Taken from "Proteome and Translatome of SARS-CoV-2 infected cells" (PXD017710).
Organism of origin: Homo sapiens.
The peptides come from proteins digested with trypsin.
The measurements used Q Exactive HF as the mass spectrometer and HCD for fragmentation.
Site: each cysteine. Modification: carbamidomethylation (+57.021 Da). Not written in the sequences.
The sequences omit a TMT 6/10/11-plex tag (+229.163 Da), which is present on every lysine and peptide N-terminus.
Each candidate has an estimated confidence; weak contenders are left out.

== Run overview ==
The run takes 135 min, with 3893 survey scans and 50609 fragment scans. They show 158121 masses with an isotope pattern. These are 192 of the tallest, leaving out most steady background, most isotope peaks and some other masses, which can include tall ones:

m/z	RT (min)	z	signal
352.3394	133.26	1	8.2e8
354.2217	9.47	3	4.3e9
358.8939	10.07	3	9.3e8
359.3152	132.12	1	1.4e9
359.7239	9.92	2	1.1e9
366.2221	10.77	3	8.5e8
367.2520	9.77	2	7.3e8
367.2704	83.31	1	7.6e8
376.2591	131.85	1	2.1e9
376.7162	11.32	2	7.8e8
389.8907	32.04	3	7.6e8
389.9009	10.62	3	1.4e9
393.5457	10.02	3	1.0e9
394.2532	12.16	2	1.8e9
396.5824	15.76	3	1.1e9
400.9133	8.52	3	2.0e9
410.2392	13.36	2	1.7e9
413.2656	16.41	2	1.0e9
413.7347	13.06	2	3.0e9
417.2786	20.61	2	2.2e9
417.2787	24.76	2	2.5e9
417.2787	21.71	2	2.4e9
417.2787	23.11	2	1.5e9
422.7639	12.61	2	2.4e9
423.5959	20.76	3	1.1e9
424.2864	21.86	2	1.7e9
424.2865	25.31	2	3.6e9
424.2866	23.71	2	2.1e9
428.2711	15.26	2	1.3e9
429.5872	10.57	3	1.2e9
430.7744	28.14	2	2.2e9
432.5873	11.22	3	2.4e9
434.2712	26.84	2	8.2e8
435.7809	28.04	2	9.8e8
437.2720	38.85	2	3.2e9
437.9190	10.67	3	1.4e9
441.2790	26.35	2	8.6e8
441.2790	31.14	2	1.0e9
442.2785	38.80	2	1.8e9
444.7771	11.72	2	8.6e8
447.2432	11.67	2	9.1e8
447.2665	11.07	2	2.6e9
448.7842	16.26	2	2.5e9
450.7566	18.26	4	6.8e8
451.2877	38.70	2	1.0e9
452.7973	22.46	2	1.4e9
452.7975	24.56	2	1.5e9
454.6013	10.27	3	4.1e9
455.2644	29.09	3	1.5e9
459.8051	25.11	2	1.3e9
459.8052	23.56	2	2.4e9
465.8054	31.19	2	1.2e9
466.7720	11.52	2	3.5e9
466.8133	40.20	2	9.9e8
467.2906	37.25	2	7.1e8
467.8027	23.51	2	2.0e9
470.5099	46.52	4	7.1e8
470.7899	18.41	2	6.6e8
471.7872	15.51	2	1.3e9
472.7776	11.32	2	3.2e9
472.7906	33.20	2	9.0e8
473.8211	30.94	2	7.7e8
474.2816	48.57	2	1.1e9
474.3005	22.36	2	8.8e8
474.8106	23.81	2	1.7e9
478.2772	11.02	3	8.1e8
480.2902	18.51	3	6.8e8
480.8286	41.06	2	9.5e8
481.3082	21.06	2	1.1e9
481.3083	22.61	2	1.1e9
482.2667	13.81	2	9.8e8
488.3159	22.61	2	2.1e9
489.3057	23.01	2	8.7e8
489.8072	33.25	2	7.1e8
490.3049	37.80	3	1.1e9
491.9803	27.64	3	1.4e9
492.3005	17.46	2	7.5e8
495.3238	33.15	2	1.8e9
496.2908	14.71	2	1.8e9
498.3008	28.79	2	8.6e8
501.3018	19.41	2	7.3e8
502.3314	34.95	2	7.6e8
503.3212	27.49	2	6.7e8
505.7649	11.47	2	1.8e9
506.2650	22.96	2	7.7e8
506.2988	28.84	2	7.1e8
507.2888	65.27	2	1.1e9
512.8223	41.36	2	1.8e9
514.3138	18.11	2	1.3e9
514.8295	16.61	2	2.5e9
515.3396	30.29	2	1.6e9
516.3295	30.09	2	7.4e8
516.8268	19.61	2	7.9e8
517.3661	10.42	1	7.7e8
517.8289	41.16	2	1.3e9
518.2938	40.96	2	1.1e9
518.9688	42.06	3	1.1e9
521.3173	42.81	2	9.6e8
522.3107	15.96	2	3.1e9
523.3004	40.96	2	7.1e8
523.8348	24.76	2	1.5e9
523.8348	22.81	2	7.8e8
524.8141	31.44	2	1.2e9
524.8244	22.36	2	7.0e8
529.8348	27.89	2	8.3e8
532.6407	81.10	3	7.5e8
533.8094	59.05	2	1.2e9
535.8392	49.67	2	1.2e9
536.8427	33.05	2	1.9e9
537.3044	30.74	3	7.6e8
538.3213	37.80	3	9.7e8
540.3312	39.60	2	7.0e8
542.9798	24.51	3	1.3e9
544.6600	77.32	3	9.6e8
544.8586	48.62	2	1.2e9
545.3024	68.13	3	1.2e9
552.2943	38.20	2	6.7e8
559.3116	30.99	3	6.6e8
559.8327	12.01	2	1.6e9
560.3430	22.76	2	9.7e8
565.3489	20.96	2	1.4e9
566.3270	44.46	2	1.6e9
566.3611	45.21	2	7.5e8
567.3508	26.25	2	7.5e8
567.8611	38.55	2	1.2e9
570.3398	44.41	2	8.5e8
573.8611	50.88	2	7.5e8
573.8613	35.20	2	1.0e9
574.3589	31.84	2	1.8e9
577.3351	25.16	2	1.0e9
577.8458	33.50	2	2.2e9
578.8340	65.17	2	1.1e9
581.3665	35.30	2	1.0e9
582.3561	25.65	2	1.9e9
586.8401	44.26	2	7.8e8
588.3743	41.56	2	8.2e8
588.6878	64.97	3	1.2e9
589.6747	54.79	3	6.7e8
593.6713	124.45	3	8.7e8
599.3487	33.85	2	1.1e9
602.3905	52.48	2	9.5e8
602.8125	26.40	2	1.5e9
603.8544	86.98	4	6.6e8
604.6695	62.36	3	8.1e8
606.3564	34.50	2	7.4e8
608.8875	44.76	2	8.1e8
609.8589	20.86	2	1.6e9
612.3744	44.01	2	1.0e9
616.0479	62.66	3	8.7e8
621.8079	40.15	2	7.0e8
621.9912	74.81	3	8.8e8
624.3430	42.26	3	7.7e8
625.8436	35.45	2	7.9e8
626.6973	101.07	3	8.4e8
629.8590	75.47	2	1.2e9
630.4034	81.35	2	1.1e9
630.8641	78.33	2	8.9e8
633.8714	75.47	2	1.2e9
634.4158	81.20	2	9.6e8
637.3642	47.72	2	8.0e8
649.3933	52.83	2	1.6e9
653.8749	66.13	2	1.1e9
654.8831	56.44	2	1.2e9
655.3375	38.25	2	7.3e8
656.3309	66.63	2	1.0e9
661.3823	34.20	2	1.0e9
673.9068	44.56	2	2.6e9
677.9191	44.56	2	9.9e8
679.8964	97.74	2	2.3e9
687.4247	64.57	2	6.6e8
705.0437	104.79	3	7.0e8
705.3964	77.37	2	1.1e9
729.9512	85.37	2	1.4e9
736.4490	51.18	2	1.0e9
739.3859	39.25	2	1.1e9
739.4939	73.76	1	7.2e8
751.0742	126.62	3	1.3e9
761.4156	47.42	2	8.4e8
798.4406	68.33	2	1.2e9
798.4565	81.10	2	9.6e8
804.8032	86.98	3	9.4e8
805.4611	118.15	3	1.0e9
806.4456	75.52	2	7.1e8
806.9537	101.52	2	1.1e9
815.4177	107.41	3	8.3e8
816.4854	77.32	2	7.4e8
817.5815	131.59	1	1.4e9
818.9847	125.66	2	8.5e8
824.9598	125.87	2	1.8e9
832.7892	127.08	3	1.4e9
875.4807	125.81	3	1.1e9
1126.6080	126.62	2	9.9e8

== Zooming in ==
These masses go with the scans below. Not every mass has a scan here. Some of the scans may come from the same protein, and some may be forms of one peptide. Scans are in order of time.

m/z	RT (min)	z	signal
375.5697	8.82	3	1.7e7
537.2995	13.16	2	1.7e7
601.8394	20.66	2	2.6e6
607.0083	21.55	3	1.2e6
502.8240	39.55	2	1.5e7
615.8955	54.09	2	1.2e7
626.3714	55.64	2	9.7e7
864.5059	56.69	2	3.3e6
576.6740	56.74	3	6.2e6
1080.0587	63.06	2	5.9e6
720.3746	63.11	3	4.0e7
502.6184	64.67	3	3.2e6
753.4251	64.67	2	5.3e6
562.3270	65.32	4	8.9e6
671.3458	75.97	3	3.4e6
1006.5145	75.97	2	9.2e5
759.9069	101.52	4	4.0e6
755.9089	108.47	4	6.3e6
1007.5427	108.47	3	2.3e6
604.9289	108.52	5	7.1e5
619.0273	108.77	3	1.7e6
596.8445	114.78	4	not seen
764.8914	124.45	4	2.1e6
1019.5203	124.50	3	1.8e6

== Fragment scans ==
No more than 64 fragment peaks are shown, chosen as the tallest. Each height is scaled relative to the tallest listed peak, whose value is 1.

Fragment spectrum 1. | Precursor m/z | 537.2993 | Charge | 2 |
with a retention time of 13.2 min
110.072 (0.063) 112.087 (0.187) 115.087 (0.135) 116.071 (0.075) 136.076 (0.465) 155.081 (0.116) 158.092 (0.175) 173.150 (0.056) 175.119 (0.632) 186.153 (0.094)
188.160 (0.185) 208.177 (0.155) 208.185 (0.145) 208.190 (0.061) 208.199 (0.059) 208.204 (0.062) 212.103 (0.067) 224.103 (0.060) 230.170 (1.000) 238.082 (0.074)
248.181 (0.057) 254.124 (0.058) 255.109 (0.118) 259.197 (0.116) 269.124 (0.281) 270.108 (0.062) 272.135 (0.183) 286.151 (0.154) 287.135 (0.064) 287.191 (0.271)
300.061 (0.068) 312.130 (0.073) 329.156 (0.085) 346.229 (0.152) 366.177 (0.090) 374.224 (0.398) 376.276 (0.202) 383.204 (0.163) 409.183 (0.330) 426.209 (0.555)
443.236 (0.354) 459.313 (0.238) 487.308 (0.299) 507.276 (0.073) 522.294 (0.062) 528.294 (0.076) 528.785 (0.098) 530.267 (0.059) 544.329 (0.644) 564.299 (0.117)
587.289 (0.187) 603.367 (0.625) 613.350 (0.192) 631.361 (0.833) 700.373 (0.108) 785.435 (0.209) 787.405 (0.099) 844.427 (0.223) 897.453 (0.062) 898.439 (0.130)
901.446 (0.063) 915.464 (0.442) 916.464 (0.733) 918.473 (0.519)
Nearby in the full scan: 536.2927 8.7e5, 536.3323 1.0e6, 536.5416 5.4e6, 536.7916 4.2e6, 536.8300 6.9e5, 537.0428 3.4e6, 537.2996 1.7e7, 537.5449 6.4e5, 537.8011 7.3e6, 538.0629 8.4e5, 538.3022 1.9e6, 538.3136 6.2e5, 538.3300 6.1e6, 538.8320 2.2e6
Best hit: GSLGSPGNR
Estimated confidence: almost certain, 99%
Also possible: n/a
Source protein: Harmonin (USH1C, Q9Y6N9)
Matched peaks:
175.119	y1 +R
443.236	y4 +PGN
530.267	y5 +S
587.289	y6 +G
700.373	y7 +L
787.405	y8 +S
287.191	b1 +G
374.224	b2 +S
487.308	b3 +L
544.329	b4 +G
631.361	b5 +S
785.435	b7 +PG
158.092	y1-NH3
272.135	y2-NH3
329.156	y3-NH3
426.209	y4-NH3
613.350	b5-H2O
259.197	a1
346.229	a2
459.313	a3
603.367	a5
528.294	precursor-H2O^2+
528.785	precursor-NH3^2+
155.081	int(PG)
269.124	int(PGN)
112.087	imm(R-NH3)
230.170	whole tag

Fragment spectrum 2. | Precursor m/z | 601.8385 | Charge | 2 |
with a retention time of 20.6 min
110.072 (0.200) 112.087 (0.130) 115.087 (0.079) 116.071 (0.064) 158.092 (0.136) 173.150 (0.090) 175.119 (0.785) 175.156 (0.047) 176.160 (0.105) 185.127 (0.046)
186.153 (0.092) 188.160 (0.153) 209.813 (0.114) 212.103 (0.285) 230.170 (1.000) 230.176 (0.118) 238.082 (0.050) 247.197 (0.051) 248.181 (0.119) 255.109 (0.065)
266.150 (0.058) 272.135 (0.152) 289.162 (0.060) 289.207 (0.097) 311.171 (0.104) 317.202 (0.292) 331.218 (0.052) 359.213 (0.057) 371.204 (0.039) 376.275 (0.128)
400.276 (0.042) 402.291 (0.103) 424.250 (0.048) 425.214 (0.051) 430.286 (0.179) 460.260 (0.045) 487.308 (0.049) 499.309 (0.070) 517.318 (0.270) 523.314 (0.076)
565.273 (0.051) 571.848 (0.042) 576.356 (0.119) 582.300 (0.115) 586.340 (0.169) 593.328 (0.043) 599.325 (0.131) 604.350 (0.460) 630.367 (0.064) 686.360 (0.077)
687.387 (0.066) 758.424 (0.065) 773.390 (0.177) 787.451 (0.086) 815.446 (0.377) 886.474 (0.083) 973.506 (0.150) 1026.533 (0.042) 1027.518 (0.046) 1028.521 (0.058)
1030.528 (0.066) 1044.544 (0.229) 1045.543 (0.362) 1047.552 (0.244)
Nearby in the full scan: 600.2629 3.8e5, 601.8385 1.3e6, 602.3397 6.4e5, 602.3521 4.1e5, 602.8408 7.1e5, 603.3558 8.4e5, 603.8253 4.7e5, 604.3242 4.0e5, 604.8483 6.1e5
Best hit: SISSPNVNR
Estimated confidence: almost certain, 99%
Also possible: n/a
Source protein: Kinesin-like protein KIF13B (KIF13B, Q9NQT8)
Matched peaks:
175.119	y1 +R
289.162	y2 +N
599.325	y5 +PNV
686.360	y6 +S
773.390	y7 +S
886.474	y8 +I
317.202	b1 +S
430.286	b2 +I
517.318	b3 +S
604.350	b4 +S
815.446	b6 +PN
158.092	y1-NH3
272.135	y2-NH3
371.204	y3-NH3
582.300	y5-NH3
499.309	b3-H2O
586.340	b4-H2O
289.207	a1
402.291	a2
576.356	a4
787.451	a6
593.328	precursor-NH3^2+
212.103	int(PN)
311.171	int(PNV)
425.214	int(PNVN)
112.087	imm(R-NH3)
230.170	whole tag

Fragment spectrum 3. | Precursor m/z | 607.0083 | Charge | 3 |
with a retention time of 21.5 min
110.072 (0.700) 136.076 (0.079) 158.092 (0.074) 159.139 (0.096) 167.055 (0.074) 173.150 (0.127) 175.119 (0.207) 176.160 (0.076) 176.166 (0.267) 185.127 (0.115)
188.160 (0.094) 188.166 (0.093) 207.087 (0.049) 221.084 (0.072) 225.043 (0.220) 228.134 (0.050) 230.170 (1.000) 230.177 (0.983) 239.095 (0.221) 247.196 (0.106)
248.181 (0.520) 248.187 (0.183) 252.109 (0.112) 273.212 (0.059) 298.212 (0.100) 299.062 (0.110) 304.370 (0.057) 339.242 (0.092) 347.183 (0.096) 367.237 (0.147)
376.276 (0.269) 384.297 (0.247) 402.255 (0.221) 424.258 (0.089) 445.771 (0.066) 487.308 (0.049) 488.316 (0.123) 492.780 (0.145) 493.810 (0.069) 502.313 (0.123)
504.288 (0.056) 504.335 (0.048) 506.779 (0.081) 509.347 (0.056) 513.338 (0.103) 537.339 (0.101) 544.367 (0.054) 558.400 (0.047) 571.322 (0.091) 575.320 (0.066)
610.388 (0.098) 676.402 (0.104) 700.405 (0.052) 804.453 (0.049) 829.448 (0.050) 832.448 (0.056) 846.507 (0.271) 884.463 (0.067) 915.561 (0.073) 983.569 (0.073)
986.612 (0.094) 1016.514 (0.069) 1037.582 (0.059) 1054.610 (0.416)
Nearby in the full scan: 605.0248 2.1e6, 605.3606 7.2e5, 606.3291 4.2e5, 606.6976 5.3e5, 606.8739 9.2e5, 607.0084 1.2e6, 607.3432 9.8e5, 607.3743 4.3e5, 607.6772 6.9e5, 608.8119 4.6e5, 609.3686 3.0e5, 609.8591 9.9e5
Best hit: KTDSLVQNGNER
Estimated confidence: more likely than not, 65%
Also possible: n/a
Source protein: Zinc finger protein 654 (ZNF654, Q8IZM8), if the peptide is right
Matched peaks:
175.119	y1 +R
1016.514	y9
402.255	b3^2+ +KTD
445.771	b4^2+ +S
502.313	b5^2+ +L
158.092	y1-NH3
230.170	whole tag

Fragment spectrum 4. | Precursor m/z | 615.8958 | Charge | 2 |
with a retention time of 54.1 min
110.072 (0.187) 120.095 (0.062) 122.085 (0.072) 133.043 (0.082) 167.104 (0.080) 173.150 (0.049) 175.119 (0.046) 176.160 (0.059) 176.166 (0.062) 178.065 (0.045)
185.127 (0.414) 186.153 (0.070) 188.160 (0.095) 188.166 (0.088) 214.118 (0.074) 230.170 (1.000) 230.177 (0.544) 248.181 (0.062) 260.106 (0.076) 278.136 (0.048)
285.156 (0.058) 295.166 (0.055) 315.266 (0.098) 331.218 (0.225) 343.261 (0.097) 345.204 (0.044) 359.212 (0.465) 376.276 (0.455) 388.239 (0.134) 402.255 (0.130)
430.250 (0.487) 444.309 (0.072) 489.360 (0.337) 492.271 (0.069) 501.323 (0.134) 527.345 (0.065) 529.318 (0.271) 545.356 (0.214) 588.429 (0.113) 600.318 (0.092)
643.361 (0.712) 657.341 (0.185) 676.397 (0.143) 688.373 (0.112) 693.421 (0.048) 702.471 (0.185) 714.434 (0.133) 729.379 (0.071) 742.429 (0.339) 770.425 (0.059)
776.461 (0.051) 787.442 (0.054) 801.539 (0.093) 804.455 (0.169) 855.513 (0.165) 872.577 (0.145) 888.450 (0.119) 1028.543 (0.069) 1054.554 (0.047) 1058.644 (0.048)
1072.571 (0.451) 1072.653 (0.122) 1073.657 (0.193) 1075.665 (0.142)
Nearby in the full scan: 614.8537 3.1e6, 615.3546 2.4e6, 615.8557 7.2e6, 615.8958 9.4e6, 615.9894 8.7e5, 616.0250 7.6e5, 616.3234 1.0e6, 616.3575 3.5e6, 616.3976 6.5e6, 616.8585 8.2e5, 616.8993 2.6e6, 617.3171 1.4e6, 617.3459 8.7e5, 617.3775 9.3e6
Best hit: EAVNVLK
Estimated confidence: almost certain, 99%
Also possible: n/a
Source protein: Harmonin (USH1C, Q9Y6N9)
Matched peaks:
376.276	y1 +K
489.360	y2 +L
588.429	y3 +V
702.471	y4 +N
801.539	y5 +V
872.577	y6 +A
359.212	b1 +E
430.250	b2 +A
529.318	b3 +V
643.361	b4 +N
742.429	b5 +V
855.513	b6 +L
331.218	a1
402.255	a2
501.323	a3
714.434	a5
285.156	int(AVN)
230.170	whole tag

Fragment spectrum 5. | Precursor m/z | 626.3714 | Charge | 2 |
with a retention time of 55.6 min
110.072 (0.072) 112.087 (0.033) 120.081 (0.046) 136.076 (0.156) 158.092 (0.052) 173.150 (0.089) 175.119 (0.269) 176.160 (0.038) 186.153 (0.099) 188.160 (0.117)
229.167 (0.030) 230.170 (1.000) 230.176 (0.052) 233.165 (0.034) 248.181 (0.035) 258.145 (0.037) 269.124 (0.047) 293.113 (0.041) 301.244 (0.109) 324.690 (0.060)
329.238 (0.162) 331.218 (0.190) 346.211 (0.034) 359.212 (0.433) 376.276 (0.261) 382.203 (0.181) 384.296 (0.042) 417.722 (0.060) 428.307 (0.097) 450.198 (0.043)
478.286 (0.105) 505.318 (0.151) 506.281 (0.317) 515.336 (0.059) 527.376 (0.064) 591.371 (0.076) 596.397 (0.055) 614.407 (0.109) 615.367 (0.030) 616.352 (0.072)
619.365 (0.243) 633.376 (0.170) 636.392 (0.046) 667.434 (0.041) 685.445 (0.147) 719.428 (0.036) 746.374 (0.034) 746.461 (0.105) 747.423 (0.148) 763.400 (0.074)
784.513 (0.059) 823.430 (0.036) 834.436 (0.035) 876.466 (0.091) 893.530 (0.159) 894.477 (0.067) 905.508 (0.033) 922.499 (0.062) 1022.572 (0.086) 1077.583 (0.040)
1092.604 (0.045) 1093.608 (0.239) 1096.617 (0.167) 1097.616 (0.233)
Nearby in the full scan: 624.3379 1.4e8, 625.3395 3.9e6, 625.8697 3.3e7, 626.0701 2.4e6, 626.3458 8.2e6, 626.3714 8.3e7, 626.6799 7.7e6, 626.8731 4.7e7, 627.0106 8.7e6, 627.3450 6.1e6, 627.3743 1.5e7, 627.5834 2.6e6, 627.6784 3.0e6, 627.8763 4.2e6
Best hit: VVVSAVYER picked at isotope +1
Estimated confidence: almost certain, 99%
Also possible: n/a
Source protein: Harmonin (USH1C, Q9Y6N9)
Matched peaks:
175.119	y1 +R
823.430	y7
922.499	y8 +V
329.238	b1 +V
428.307	b2 +V
527.376	b3 +V
614.407	b4 +S
685.445	b5 +A
784.513	b6 +V
158.092	y1-NH3
450.198	y3-NH3
596.397	b4-H2O
667.434	b5-H2O
301.244	a1
112.087	imm(R-NH3)
136.076	imm(Y)
230.170	whole tag

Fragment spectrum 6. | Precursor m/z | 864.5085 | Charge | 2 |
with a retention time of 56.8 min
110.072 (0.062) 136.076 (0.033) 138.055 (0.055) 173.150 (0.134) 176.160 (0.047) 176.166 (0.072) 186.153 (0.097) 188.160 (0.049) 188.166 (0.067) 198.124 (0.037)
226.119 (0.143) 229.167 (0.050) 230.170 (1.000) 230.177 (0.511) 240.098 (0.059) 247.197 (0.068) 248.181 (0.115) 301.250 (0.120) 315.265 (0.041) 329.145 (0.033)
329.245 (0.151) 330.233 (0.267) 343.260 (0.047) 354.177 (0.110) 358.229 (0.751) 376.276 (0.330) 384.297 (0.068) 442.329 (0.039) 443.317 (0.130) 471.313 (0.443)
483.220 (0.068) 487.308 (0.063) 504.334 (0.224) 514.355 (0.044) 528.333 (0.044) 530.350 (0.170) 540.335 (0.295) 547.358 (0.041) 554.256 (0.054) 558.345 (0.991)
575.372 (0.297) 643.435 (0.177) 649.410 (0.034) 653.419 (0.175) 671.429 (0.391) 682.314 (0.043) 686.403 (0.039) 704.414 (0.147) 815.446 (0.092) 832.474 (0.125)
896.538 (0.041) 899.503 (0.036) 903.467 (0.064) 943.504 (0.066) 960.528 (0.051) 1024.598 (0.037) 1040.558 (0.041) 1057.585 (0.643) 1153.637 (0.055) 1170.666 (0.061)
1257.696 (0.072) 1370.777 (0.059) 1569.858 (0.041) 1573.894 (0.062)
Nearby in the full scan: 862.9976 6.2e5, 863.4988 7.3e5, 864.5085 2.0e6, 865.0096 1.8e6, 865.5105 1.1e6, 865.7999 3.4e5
Best hit: QLSLPQQEAQK
Estimated confidence: almost certain, 99%
Also possible: n/a
Source protein: AP-2 complex subunit alpha-1 (AP2A1, O95782)
Matched peaks:
376.276	y1 +K
504.334	y2 +Q
575.372	y3 +A
704.414	y4 +E
832.474	y5 +Q
960.528	y6 +Q
1057.585	y7 +P
1170.666	y8 +L
1257.696	y9 +S
1370.777	y10 +L
358.229	b1 +Q
471.313	b2 +L
558.345	b3 +S
671.429	b4 +L
896.538	b6 +PQ
1024.598	b7 +Q
1153.637	b8 +E
487.308	y2-NH3
686.403	y4-H2O
815.446	y5-NH3
943.504	y6-NH3
1040.558	y7-NH3
540.335	b3-H2O
653.419	b4-H2O
330.233	a1
443.317	a2
530.350	a3
643.435	a4
198.124	int(PQ-CO)
226.119	int(PQ)
329.145	int(QEA)
354.177	int(PQQ)
483.220	int(PQQE)
554.256	int(PQQEA)
682.314	int(PQQEAQ)
230.170	whole tag

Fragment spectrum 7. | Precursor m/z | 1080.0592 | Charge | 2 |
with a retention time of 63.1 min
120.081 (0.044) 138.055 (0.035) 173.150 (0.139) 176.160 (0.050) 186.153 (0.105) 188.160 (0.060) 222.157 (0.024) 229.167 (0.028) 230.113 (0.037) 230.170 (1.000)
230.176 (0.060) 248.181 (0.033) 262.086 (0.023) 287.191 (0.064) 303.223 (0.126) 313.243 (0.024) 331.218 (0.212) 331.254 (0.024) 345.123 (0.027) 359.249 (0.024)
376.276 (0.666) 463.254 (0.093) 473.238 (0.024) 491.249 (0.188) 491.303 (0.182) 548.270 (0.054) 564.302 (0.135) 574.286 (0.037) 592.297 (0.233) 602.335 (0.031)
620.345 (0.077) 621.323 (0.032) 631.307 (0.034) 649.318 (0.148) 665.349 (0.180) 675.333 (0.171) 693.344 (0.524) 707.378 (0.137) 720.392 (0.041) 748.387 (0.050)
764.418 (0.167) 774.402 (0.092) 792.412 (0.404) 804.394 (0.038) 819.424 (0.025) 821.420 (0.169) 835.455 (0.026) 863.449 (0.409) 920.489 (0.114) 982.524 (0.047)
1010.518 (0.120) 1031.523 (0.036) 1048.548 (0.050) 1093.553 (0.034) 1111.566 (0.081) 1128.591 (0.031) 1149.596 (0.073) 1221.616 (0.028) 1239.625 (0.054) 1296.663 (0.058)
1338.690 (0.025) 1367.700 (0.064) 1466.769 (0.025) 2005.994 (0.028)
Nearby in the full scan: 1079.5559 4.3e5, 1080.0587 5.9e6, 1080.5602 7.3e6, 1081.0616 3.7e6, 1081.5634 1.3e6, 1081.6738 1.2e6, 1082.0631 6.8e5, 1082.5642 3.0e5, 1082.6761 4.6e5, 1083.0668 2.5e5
Best hit: TCTTVAFTQVNSEDK
Estimated confidence: almost certain, 99%
Also possible: n/a
Source protein: Large ribosomal subunit protein eL8 (RPL7A, P62424)
Matched peaks:
376.276	y1 +K
491.303	y2 +D
620.345	y3 +E
707.378	y4 +S
821.420	y5 +N
920.489	y6 +V
1048.548	y7 +Q
1149.596	y8 +T
1296.663	y9 +F
1367.700	y10 +A
1466.769	y11 +V
331.218	b1 +T
491.249	b2 +C
592.297	b3 +T
693.344	b4 +T
792.412	b5 +V
863.449	b6 +A
1010.518	b7 +F
1111.566	b8 +T
1239.625	b9 +Q
1338.690	b10 +V
359.249	y1-NH3
602.335	y3-H2O
804.394	y5-NH3
1031.523	y7-NH3
473.238	b2-H2O
574.286	b3-H2O
675.333	b4-H2O
774.402	b5-H2O
1093.553	b8-H2O
1221.616	b9-H2O
303.223	a1
463.254	a2
564.302	a3
665.349	a4
764.418	a5
835.455	a6
982.524	a7
230.113	int(TQ)
262.086	int(CT)
120.081	imm(F)
230.170	whole tag

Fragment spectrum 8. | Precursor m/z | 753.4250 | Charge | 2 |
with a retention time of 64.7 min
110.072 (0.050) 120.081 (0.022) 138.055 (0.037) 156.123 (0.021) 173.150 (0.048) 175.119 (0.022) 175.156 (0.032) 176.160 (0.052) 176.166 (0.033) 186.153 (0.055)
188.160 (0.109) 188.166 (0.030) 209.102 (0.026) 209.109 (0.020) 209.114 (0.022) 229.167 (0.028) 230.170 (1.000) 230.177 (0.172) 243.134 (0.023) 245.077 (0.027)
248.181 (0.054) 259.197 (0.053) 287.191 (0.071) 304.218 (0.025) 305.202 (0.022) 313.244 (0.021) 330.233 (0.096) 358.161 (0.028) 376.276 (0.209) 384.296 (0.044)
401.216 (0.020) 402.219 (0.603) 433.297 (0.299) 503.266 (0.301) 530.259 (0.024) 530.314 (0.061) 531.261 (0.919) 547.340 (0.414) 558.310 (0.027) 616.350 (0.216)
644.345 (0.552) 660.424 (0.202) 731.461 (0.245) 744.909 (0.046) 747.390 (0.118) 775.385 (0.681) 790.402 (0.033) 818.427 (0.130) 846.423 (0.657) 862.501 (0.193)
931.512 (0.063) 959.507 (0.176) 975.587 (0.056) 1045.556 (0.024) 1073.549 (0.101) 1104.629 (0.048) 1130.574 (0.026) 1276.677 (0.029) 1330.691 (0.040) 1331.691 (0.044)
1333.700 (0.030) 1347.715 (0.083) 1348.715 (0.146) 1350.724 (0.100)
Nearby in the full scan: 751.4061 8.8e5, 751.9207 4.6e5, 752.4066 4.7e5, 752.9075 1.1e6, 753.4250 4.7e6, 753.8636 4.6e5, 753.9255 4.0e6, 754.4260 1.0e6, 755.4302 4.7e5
Best hit: GDEIMAINGK
Estimated confidence: almost certain, 99%
Also possible: n/a
Source protein: Harmonin (USH1C, Q9Y6N9)
Matched peaks:
376.276	y1 +K
433.297	y2 +G
547.340	y3 +N
660.424	y4 +I
731.461	y5 +A
862.501	y6 +M
975.587	y7 +I
1104.629	y8 +E
287.191	b1 +G
402.219	b2 +D
531.261	b3 +E
644.345	b4 +I
775.385	b5 +M
846.423	b6 +A
959.507	b7 +I
1073.549	b8 +N
1130.574	b9 +G
530.314	y3-NH3
259.197	a1
503.266	a3
616.350	a4
747.390	a5
818.427	a6
931.512	a7
1045.556	a8
744.909	precursor-NH3^2+
243.134	int(EI)
245.077	int(DE)
358.161	int(DEI)
230.170	whole tag

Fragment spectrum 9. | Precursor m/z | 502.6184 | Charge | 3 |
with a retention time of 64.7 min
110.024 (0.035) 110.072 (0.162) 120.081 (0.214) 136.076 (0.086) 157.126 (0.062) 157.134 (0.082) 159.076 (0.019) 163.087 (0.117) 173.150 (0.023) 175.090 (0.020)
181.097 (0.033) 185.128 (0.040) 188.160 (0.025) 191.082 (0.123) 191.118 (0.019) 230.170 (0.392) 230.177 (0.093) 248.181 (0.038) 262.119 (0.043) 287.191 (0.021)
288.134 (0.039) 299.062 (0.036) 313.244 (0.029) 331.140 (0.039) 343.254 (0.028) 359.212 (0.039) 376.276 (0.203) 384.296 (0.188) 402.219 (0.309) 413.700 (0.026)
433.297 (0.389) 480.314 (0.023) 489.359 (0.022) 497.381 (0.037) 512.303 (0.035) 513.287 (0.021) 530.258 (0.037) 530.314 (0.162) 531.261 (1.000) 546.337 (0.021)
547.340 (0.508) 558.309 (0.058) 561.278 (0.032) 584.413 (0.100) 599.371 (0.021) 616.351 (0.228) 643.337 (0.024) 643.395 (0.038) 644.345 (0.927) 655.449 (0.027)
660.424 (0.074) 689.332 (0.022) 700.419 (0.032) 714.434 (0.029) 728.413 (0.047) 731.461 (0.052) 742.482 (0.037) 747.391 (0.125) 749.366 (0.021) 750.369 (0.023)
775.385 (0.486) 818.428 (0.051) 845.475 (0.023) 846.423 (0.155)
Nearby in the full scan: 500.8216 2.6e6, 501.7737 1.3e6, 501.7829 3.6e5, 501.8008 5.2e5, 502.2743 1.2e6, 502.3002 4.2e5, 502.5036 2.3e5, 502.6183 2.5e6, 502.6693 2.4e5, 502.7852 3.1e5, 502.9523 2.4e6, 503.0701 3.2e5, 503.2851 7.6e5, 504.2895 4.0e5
Same neutral mass as scan 8, in a different charge state and at about the same time. Shared peaks include scan 8's b4, b5, b6, y1, y2, y3, y4 and y5.
Best hit: GDEIMAINGK
Estimated confidence: almost certain, 99%
Also possible: n/a
Source protein: Harmonin (USH1C, Q9Y6N9)
Matched peaks:
376.276	y1 +K
433.297	y2 +G
547.340	y3 +N
660.424	y4 +I
731.461	y5 +A
287.191	b1 +G
402.219	b2 +D
531.261	b3 +E
644.345	b4 +I
775.385	b5 +M
846.423	b6 +A
530.314	y3-NH3
643.395	y4-NH3
714.434	y5-NH3
845.475	y6-NH3
616.351	a4
747.391	a5
818.428	a6
157.134	int(AI-CO)
185.128	int(AI)
230.170	whole tag

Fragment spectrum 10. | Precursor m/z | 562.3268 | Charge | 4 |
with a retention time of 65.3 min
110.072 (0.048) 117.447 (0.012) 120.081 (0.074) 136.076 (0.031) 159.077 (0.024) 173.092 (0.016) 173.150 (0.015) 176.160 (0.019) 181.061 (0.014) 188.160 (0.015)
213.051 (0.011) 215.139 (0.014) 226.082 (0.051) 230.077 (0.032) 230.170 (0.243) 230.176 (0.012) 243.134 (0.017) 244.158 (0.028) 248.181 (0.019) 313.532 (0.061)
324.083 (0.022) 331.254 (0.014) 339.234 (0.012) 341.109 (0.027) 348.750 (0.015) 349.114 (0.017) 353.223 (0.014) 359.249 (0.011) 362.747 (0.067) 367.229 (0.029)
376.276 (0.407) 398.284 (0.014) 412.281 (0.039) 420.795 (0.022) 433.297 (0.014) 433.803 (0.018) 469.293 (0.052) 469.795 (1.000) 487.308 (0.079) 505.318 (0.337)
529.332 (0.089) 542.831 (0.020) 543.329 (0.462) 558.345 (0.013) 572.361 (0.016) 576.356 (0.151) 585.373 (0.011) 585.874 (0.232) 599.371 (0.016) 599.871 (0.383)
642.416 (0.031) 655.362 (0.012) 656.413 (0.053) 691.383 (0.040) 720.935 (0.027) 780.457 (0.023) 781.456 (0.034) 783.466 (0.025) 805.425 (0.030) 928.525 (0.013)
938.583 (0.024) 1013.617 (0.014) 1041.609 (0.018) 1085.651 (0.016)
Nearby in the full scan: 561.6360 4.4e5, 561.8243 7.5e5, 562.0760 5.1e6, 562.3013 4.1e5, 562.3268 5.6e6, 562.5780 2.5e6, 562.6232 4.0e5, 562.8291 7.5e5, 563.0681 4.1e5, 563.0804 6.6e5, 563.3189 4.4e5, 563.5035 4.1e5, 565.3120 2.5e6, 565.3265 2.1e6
Best hit: HKVDFLIENDAEK picked at isotope +1
Estimated confidence: almost certain, 99%
Also possible: n/a
Source protein: Harmonin (USH1C, Q9Y6N9)
Matched peaks:
376.276	y1 +K
505.318	y2 +E
576.356	y3 +A
691.383	y4 +D
805.425	y5 +N
367.229	b1 +H
362.747	b2^2+ +K
412.281	b3^2+ +V
938.583	b4 +D
469.795	b4^2+
313.532	b4^3+
1085.651	b5 +F
543.329	b5^2+
599.871	b6^2+ +L
656.413	b7^2+ +I
720.935	b8^2+ +E
359.249	y1-NH3
487.308	y2-H2O
244.158	y2-H2O^2+
558.345	y3-H2O
339.234	a1
215.139	int(IE-CO)
230.077	int(ND)
243.134	int(IE)
572.361	int(KVD)
110.072	imm(H)
120.081	imm(F)
230.170	whole tag

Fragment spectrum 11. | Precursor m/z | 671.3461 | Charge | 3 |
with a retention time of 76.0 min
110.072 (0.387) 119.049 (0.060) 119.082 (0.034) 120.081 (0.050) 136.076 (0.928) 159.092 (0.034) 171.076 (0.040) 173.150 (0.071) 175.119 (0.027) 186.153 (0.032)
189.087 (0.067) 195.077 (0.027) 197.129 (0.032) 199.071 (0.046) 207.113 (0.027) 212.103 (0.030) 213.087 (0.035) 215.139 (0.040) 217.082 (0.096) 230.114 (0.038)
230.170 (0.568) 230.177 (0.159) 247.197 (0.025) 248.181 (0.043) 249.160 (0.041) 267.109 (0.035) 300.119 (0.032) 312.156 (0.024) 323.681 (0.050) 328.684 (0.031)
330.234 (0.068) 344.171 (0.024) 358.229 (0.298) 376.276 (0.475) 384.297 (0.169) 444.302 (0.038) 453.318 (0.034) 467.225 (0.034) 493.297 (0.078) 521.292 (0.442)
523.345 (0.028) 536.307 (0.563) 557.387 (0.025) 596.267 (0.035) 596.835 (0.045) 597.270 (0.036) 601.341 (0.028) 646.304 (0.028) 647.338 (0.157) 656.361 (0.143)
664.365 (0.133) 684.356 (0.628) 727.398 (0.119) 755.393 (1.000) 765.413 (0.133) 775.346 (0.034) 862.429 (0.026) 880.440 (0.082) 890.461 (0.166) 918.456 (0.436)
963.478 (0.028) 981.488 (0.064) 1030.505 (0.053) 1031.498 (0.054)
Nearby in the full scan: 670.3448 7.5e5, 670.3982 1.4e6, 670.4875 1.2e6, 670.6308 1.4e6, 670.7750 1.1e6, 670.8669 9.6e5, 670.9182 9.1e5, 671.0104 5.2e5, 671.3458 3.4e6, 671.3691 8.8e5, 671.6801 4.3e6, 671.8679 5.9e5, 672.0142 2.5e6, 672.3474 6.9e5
Best hit: QYYAYLTDTQCK
Estimated confidence: almost certain, 99%
Also possible: n/a
Source protein: Phosphatidylserine synthase 1 (PTDSS1, P48651)
Matched peaks:
376.276	y1 +K
536.307	y2 +C
664.365	y3 +Q
765.413	y4 +T
880.440	y5 +D
981.488	y6 +T
358.229	b1 +Q
521.292	b2 +Y
684.356	b3 +Y
755.393	b4 +A
918.456	b5 +Y
647.338	y3-NH3
862.429	y5-H2O
963.478	y6-H2O
330.234	a1
493.297	a2
656.361	a3
727.398	a4
890.461	a5
189.087	int(TD-CO)
197.129	int(LT-H2O)
199.071	int(TD-H2O)
212.103	int(TQ-H2O)
215.139	int(LT)
217.082	int(TD)
230.114	int(TQ)
136.076	imm(Y)
230.170	whole tag

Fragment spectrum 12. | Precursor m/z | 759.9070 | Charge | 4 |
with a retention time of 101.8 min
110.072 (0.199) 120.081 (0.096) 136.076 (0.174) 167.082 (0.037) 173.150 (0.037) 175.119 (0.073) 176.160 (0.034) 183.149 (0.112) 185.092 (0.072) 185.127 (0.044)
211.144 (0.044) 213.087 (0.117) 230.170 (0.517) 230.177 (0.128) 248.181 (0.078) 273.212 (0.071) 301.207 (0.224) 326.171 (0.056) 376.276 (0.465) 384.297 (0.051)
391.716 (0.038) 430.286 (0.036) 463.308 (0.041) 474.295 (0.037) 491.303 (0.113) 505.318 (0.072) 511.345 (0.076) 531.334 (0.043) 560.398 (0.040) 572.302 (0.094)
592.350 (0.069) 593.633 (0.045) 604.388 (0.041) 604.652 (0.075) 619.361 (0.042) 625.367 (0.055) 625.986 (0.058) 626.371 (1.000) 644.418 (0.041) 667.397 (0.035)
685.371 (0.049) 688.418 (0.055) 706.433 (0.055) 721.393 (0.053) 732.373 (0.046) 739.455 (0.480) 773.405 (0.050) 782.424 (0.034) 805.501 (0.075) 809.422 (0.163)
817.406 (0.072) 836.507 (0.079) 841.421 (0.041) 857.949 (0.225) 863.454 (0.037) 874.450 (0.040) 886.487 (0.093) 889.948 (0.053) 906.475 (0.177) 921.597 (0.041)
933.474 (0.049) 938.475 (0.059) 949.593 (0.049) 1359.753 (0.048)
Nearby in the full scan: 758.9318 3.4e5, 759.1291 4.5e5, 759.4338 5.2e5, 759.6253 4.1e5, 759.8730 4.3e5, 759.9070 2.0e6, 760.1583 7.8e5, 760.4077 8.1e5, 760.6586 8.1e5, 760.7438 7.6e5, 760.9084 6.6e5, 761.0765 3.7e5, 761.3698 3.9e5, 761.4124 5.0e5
Best hit: APLDIPIPDPPPKDDEM(+15.99)ETDK
Estimated confidence: almost certain, 99%
Also possible: n/a
Source protein: Proteasome activator complex subunit 2 (PSME2, Q9UL46)
Matched peaks:
376.276	y1 +K
491.303	y2 +D
592.350	y3 +T
721.393	y4 +E
841.421	y10^2+
889.948	y11^2+ +P
593.633	y11^3+
938.475	y12^2+ +P
625.986	y12^3+
301.207	b1 +A
511.345	b3 +PL
626.371	b4 +D
739.455	b5 +I
836.507	b6 +P
949.593	b7 +I
933.474	y6-CH4SO
809.422	y10-CH4SO^2+
857.949	y11-CH4SO^2+
906.475	y12-CH4SO^2+
273.212	a1
921.597	a7
183.149	int(PL-CO)
185.092	int(PD-CO)
211.144	int(PL)
213.087	int(PD)
326.171	int(PLD)
667.397	int(PPKD)
685.371	int(PKDD)
782.424	int(PPKDD)
230.170	whole tag

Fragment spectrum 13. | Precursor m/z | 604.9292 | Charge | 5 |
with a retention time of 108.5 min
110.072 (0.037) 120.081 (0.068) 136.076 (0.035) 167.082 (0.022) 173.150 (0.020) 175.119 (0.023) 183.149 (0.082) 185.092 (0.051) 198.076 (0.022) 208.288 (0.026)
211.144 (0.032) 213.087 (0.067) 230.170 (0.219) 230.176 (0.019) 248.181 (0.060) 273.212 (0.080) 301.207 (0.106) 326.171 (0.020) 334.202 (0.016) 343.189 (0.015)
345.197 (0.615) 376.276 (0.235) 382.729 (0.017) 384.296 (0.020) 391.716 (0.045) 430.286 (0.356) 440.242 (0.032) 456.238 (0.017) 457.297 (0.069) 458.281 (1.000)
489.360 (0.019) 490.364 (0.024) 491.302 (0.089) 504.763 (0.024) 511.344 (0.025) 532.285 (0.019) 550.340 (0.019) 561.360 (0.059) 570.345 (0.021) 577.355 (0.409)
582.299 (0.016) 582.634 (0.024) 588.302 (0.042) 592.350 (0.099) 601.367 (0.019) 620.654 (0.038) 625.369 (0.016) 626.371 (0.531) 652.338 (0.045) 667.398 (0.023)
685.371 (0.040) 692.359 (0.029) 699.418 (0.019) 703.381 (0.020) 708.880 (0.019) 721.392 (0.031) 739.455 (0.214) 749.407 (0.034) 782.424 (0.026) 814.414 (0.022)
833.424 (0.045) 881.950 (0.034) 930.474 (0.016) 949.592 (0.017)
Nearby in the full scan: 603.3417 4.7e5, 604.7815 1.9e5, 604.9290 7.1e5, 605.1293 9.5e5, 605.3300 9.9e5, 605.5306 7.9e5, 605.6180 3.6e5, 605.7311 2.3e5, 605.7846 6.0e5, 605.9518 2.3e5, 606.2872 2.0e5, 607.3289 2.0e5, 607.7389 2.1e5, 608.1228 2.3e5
Compared with scan 12, this peptide measures about 15.99 Da lighter. The peaks in common include that scan's b3, b4, b5, b7, y1, y2, y3 and y4. Moved by the same mass, divided by the ion's charge: that scan's y10^2+ to 833.424, y11^2+ to 881.950, y11^3+ to 588.302, y12^2+ to 930.474, y12^3+ to 620.654.
Best hit: APLDIPIPDPPPKDDEMETDK
Estimated confidence: almost certain, 99%
Also possible: n/a
Source protein: Proteasome activator complex subunit 2 (PSME2, Q9UL46)
Matched peaks:
376.276	y1 +K
491.302	y2 +D
592.350	y3 +T
721.392	y4 +E
833.424	y10^2+
881.950	y11^2+ +P
588.302	y11^3+
930.474	y12^2+ +P
620.654	y12^3+
301.207	b1 +A
511.344	b3 +PL
626.371	b4 +D
739.455	b5 +I
949.592	b7 +PI
703.381	y4-H2O
273.212	a1
326.171	int(PLD)
570.345	int(PKD)
667.398	int(PPKD)
685.371	int(PKDD)
782.424	int(PPKDD)
814.414	int(PKDDE)
230.170	whole tag

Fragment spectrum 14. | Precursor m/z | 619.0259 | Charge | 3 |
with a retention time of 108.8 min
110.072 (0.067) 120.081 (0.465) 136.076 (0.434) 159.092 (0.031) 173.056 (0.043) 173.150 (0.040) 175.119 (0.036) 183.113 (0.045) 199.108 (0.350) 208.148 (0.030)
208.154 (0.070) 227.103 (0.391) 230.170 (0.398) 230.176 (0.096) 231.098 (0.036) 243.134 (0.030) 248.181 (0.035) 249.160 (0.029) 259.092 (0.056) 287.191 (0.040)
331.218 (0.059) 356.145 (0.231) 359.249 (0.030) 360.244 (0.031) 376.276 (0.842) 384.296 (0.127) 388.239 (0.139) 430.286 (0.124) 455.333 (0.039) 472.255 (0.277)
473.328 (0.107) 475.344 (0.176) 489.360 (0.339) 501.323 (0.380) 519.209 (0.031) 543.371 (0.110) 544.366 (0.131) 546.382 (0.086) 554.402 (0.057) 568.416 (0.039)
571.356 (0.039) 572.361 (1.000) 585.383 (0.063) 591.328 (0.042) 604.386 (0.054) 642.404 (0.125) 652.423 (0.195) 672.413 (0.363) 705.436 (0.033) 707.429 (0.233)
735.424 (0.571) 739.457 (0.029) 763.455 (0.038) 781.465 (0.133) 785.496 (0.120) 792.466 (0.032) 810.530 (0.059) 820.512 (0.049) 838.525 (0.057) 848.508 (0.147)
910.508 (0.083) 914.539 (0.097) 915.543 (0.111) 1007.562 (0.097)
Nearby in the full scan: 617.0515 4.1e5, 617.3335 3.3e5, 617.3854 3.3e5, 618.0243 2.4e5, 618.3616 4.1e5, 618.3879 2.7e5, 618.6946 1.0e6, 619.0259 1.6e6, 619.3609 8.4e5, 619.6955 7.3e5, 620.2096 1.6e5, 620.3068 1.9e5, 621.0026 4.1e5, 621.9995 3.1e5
Best hit: GTLAYLPEEYIK
Estimated confidence: almost certain, 99%
Also possible: n/a
Source protein: Interleukin-1 receptor-associated kinase 1 (IRAK1, P51617)
Matched peaks:
376.276	y1 +K
489.360	y2 +I
652.423	y3 +Y
781.465	y4 +E
910.508	y5 +E
1007.562	y6 +P
287.191	b1 +G
388.239	b2 +T
501.323	b3 +L
572.361	b4 +A
735.424	b5 +Y
848.508	b6 +L
359.249	y1-NH3
763.455	y4-H2O
360.244	a2
473.328	a3
544.366	a4
707.429	a5
820.512	a6
199.108	int(PE-CO)
227.103	int(PE)
231.098	int(EE-CO)
259.092	int(EE)
356.145	int(PEE)
519.209	int(PEEY)
136.076	imm(Y)
230.170	whole tag

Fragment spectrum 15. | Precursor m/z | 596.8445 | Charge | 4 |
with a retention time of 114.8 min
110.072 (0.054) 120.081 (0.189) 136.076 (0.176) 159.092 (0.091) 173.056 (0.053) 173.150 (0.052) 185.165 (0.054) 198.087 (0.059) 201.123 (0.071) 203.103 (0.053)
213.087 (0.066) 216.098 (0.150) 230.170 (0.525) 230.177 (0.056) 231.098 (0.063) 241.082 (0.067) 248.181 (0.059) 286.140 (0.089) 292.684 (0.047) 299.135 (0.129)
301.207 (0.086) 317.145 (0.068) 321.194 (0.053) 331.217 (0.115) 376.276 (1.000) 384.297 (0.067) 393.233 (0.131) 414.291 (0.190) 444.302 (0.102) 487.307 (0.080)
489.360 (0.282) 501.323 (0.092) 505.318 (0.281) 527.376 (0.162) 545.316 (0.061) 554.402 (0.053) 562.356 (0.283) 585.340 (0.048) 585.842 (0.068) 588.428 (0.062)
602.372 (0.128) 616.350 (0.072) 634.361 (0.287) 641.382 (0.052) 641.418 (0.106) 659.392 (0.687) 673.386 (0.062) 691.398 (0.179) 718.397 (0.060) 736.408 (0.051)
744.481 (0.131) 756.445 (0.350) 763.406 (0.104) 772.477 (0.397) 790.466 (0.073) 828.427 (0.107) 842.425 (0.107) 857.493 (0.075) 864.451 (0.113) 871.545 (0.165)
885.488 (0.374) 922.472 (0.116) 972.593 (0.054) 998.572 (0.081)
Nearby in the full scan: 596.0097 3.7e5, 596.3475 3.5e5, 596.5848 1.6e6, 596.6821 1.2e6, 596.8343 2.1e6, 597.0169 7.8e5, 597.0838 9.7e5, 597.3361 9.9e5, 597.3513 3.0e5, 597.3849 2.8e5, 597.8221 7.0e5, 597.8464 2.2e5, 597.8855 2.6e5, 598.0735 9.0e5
Best hit: YLETADYAIREEIVLK
Estimated confidence: highly likely, 90%
Also possible: n/a
Source protein: AP-2 complex subunit alpha-1 (AP2A1, O95782)
Matched peaks:
376.276	y1 +K
489.360	y2 +L
588.428	y3 +V
393.233	b1 +Y
736.408	b4 +LET
922.472	b6 +AD
842.425	b12^2+
718.397	b4-H2O
136.076	imm(Y)
230.170	whole tag

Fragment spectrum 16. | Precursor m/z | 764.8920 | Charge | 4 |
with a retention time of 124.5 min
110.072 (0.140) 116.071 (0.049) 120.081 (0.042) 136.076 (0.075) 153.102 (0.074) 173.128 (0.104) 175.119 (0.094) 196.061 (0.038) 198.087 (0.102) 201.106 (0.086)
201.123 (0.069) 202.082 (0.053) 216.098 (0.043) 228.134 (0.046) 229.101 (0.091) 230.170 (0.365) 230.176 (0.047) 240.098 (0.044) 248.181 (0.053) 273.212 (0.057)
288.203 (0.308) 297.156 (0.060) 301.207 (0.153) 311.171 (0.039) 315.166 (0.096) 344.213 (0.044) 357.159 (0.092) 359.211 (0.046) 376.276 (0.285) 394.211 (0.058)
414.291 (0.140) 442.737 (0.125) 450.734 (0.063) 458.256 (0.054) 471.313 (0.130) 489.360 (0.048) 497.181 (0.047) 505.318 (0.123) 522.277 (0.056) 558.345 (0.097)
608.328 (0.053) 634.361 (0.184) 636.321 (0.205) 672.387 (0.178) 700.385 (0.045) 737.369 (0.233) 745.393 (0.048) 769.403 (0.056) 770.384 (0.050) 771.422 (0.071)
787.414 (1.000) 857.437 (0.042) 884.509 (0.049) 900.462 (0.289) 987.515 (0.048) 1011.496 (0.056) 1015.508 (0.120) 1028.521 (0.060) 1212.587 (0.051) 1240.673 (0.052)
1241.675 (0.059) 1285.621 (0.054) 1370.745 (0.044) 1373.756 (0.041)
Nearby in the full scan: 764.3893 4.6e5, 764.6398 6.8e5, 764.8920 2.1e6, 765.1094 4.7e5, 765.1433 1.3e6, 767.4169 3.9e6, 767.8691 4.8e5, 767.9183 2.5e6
Best hit: ALGSNDPMQSILNSLEQQHEEEK picked at isotope +1
Estimated confidence: almost certain, 98%
Also possible: n/a
Source protein: Kinesin-like protein KIF13B (KIF13B, Q9NQT8)
Matched peaks:
376.276	y1 +K
505.318	y2 +E
634.361	y3 +E
900.462	y5 +HE
450.734	y5^2+
1028.521	y6 +Q
1285.621	y8 +EQ
301.207	b1 +A
414.291	b2 +L
471.313	b3 +G
558.345	b4 +S
672.387	b5 +N
787.414	b6 +D
1015.508	b8 +PM
745.393	y4-H2O
1011.496	y6-NH3
769.403	b6-H2O
770.384	b6-NH3
1212.587	b10-H2O
273.212	a1
987.515	a8
173.128	int(SI-CO)
198.087	int(QS-H2O)
201.106	int(PM-CO)
201.123	int(SI)
202.082	int(SN)
216.098	int(QS)
228.134	int(LN)
229.101	int(PM)
297.156	int(LNS-H2O)
315.166	int(LNS)
357.159	int(PMQ)
110.072	imm(H)
230.170	whole tag

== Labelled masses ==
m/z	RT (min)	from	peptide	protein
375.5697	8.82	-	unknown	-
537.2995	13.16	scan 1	GSLGSPGNR	USH1C
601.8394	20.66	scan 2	SISSPNVNR	KIF13B
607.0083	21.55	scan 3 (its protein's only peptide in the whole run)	KTDSLVQNGNER (uncertain)	ZNF654, if the peptide is right (rests on one peptide)
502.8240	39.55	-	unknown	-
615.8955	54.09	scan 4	EAVNVLK	USH1C
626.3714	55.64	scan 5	VVVSAVYER picked at isotope +1	USH1C
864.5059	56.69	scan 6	QLSLPQQEAQK	AP2A1
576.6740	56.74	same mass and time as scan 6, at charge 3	QLSLPQQEAQK	AP2A1
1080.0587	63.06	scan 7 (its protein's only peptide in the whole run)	TCTTVAFTQVNSEDK	RPL7A (rests on one peptide)
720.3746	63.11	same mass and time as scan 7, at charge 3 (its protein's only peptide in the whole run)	TCTTVAFTQVNSEDK	RPL7A (rests on one peptide)
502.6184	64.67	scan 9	GDEIMAINGK	USH1C
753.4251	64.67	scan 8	GDEIMAINGK	USH1C
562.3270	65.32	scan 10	HKVDFLIENDAEK picked at isotope +1	USH1C
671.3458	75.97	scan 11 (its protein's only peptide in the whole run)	QYYAYLTDTQCK	PTDSS1 (rests on one peptide)
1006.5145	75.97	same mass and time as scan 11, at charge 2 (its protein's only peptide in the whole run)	QYYAYLTDTQCK	PTDSS1 (rests on one peptide)
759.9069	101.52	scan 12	APLDIPIPDPPPKDDEM(+15.99)ETDK	PSME2
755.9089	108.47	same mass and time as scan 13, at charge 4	APLDIPIPDPPPKDDEMETDK	PSME2
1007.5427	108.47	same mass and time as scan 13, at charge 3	APLDIPIPDPPPKDDEMETDK	PSME2
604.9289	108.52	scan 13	APLDIPIPDPPPKDDEMETDK	PSME2
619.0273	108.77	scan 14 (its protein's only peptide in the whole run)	GTLAYLPEEYIK	IRAK1 (rests on one peptide)
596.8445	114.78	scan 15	YLETADYAIREEIVLK	AP2A1
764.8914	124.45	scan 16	ALGSNDPMQSILNSLEQQHEEEK picked at isotope +1	KIF13B
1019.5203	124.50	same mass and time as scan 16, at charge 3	ALGSNDPMQSILNSLEQQHEEEK picked at isotope +1	KIF13B

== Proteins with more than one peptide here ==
- Scans 1, 4, 5, 8, 9 and 10: 5 peptides of Harmonin (USH1C, Q9Y6N9). These scans cover residues 11-23, 197-205, 273-279, 479-487 and 499-508 of its 552 residues.
- Scans 2 and 16: 2 peptides of Kinesin-like protein KIF13B (KIF13B, Q9NQT8). These scans cover residues 600-622 and 1379-1387 of its 1826 residues.
- Scans 6 and 15: 2 peptides of AP-2 complex subunit alpha-1 (AP2A1, O95782). These scans cover residues 412-427 and 881-891 of its 977 residues.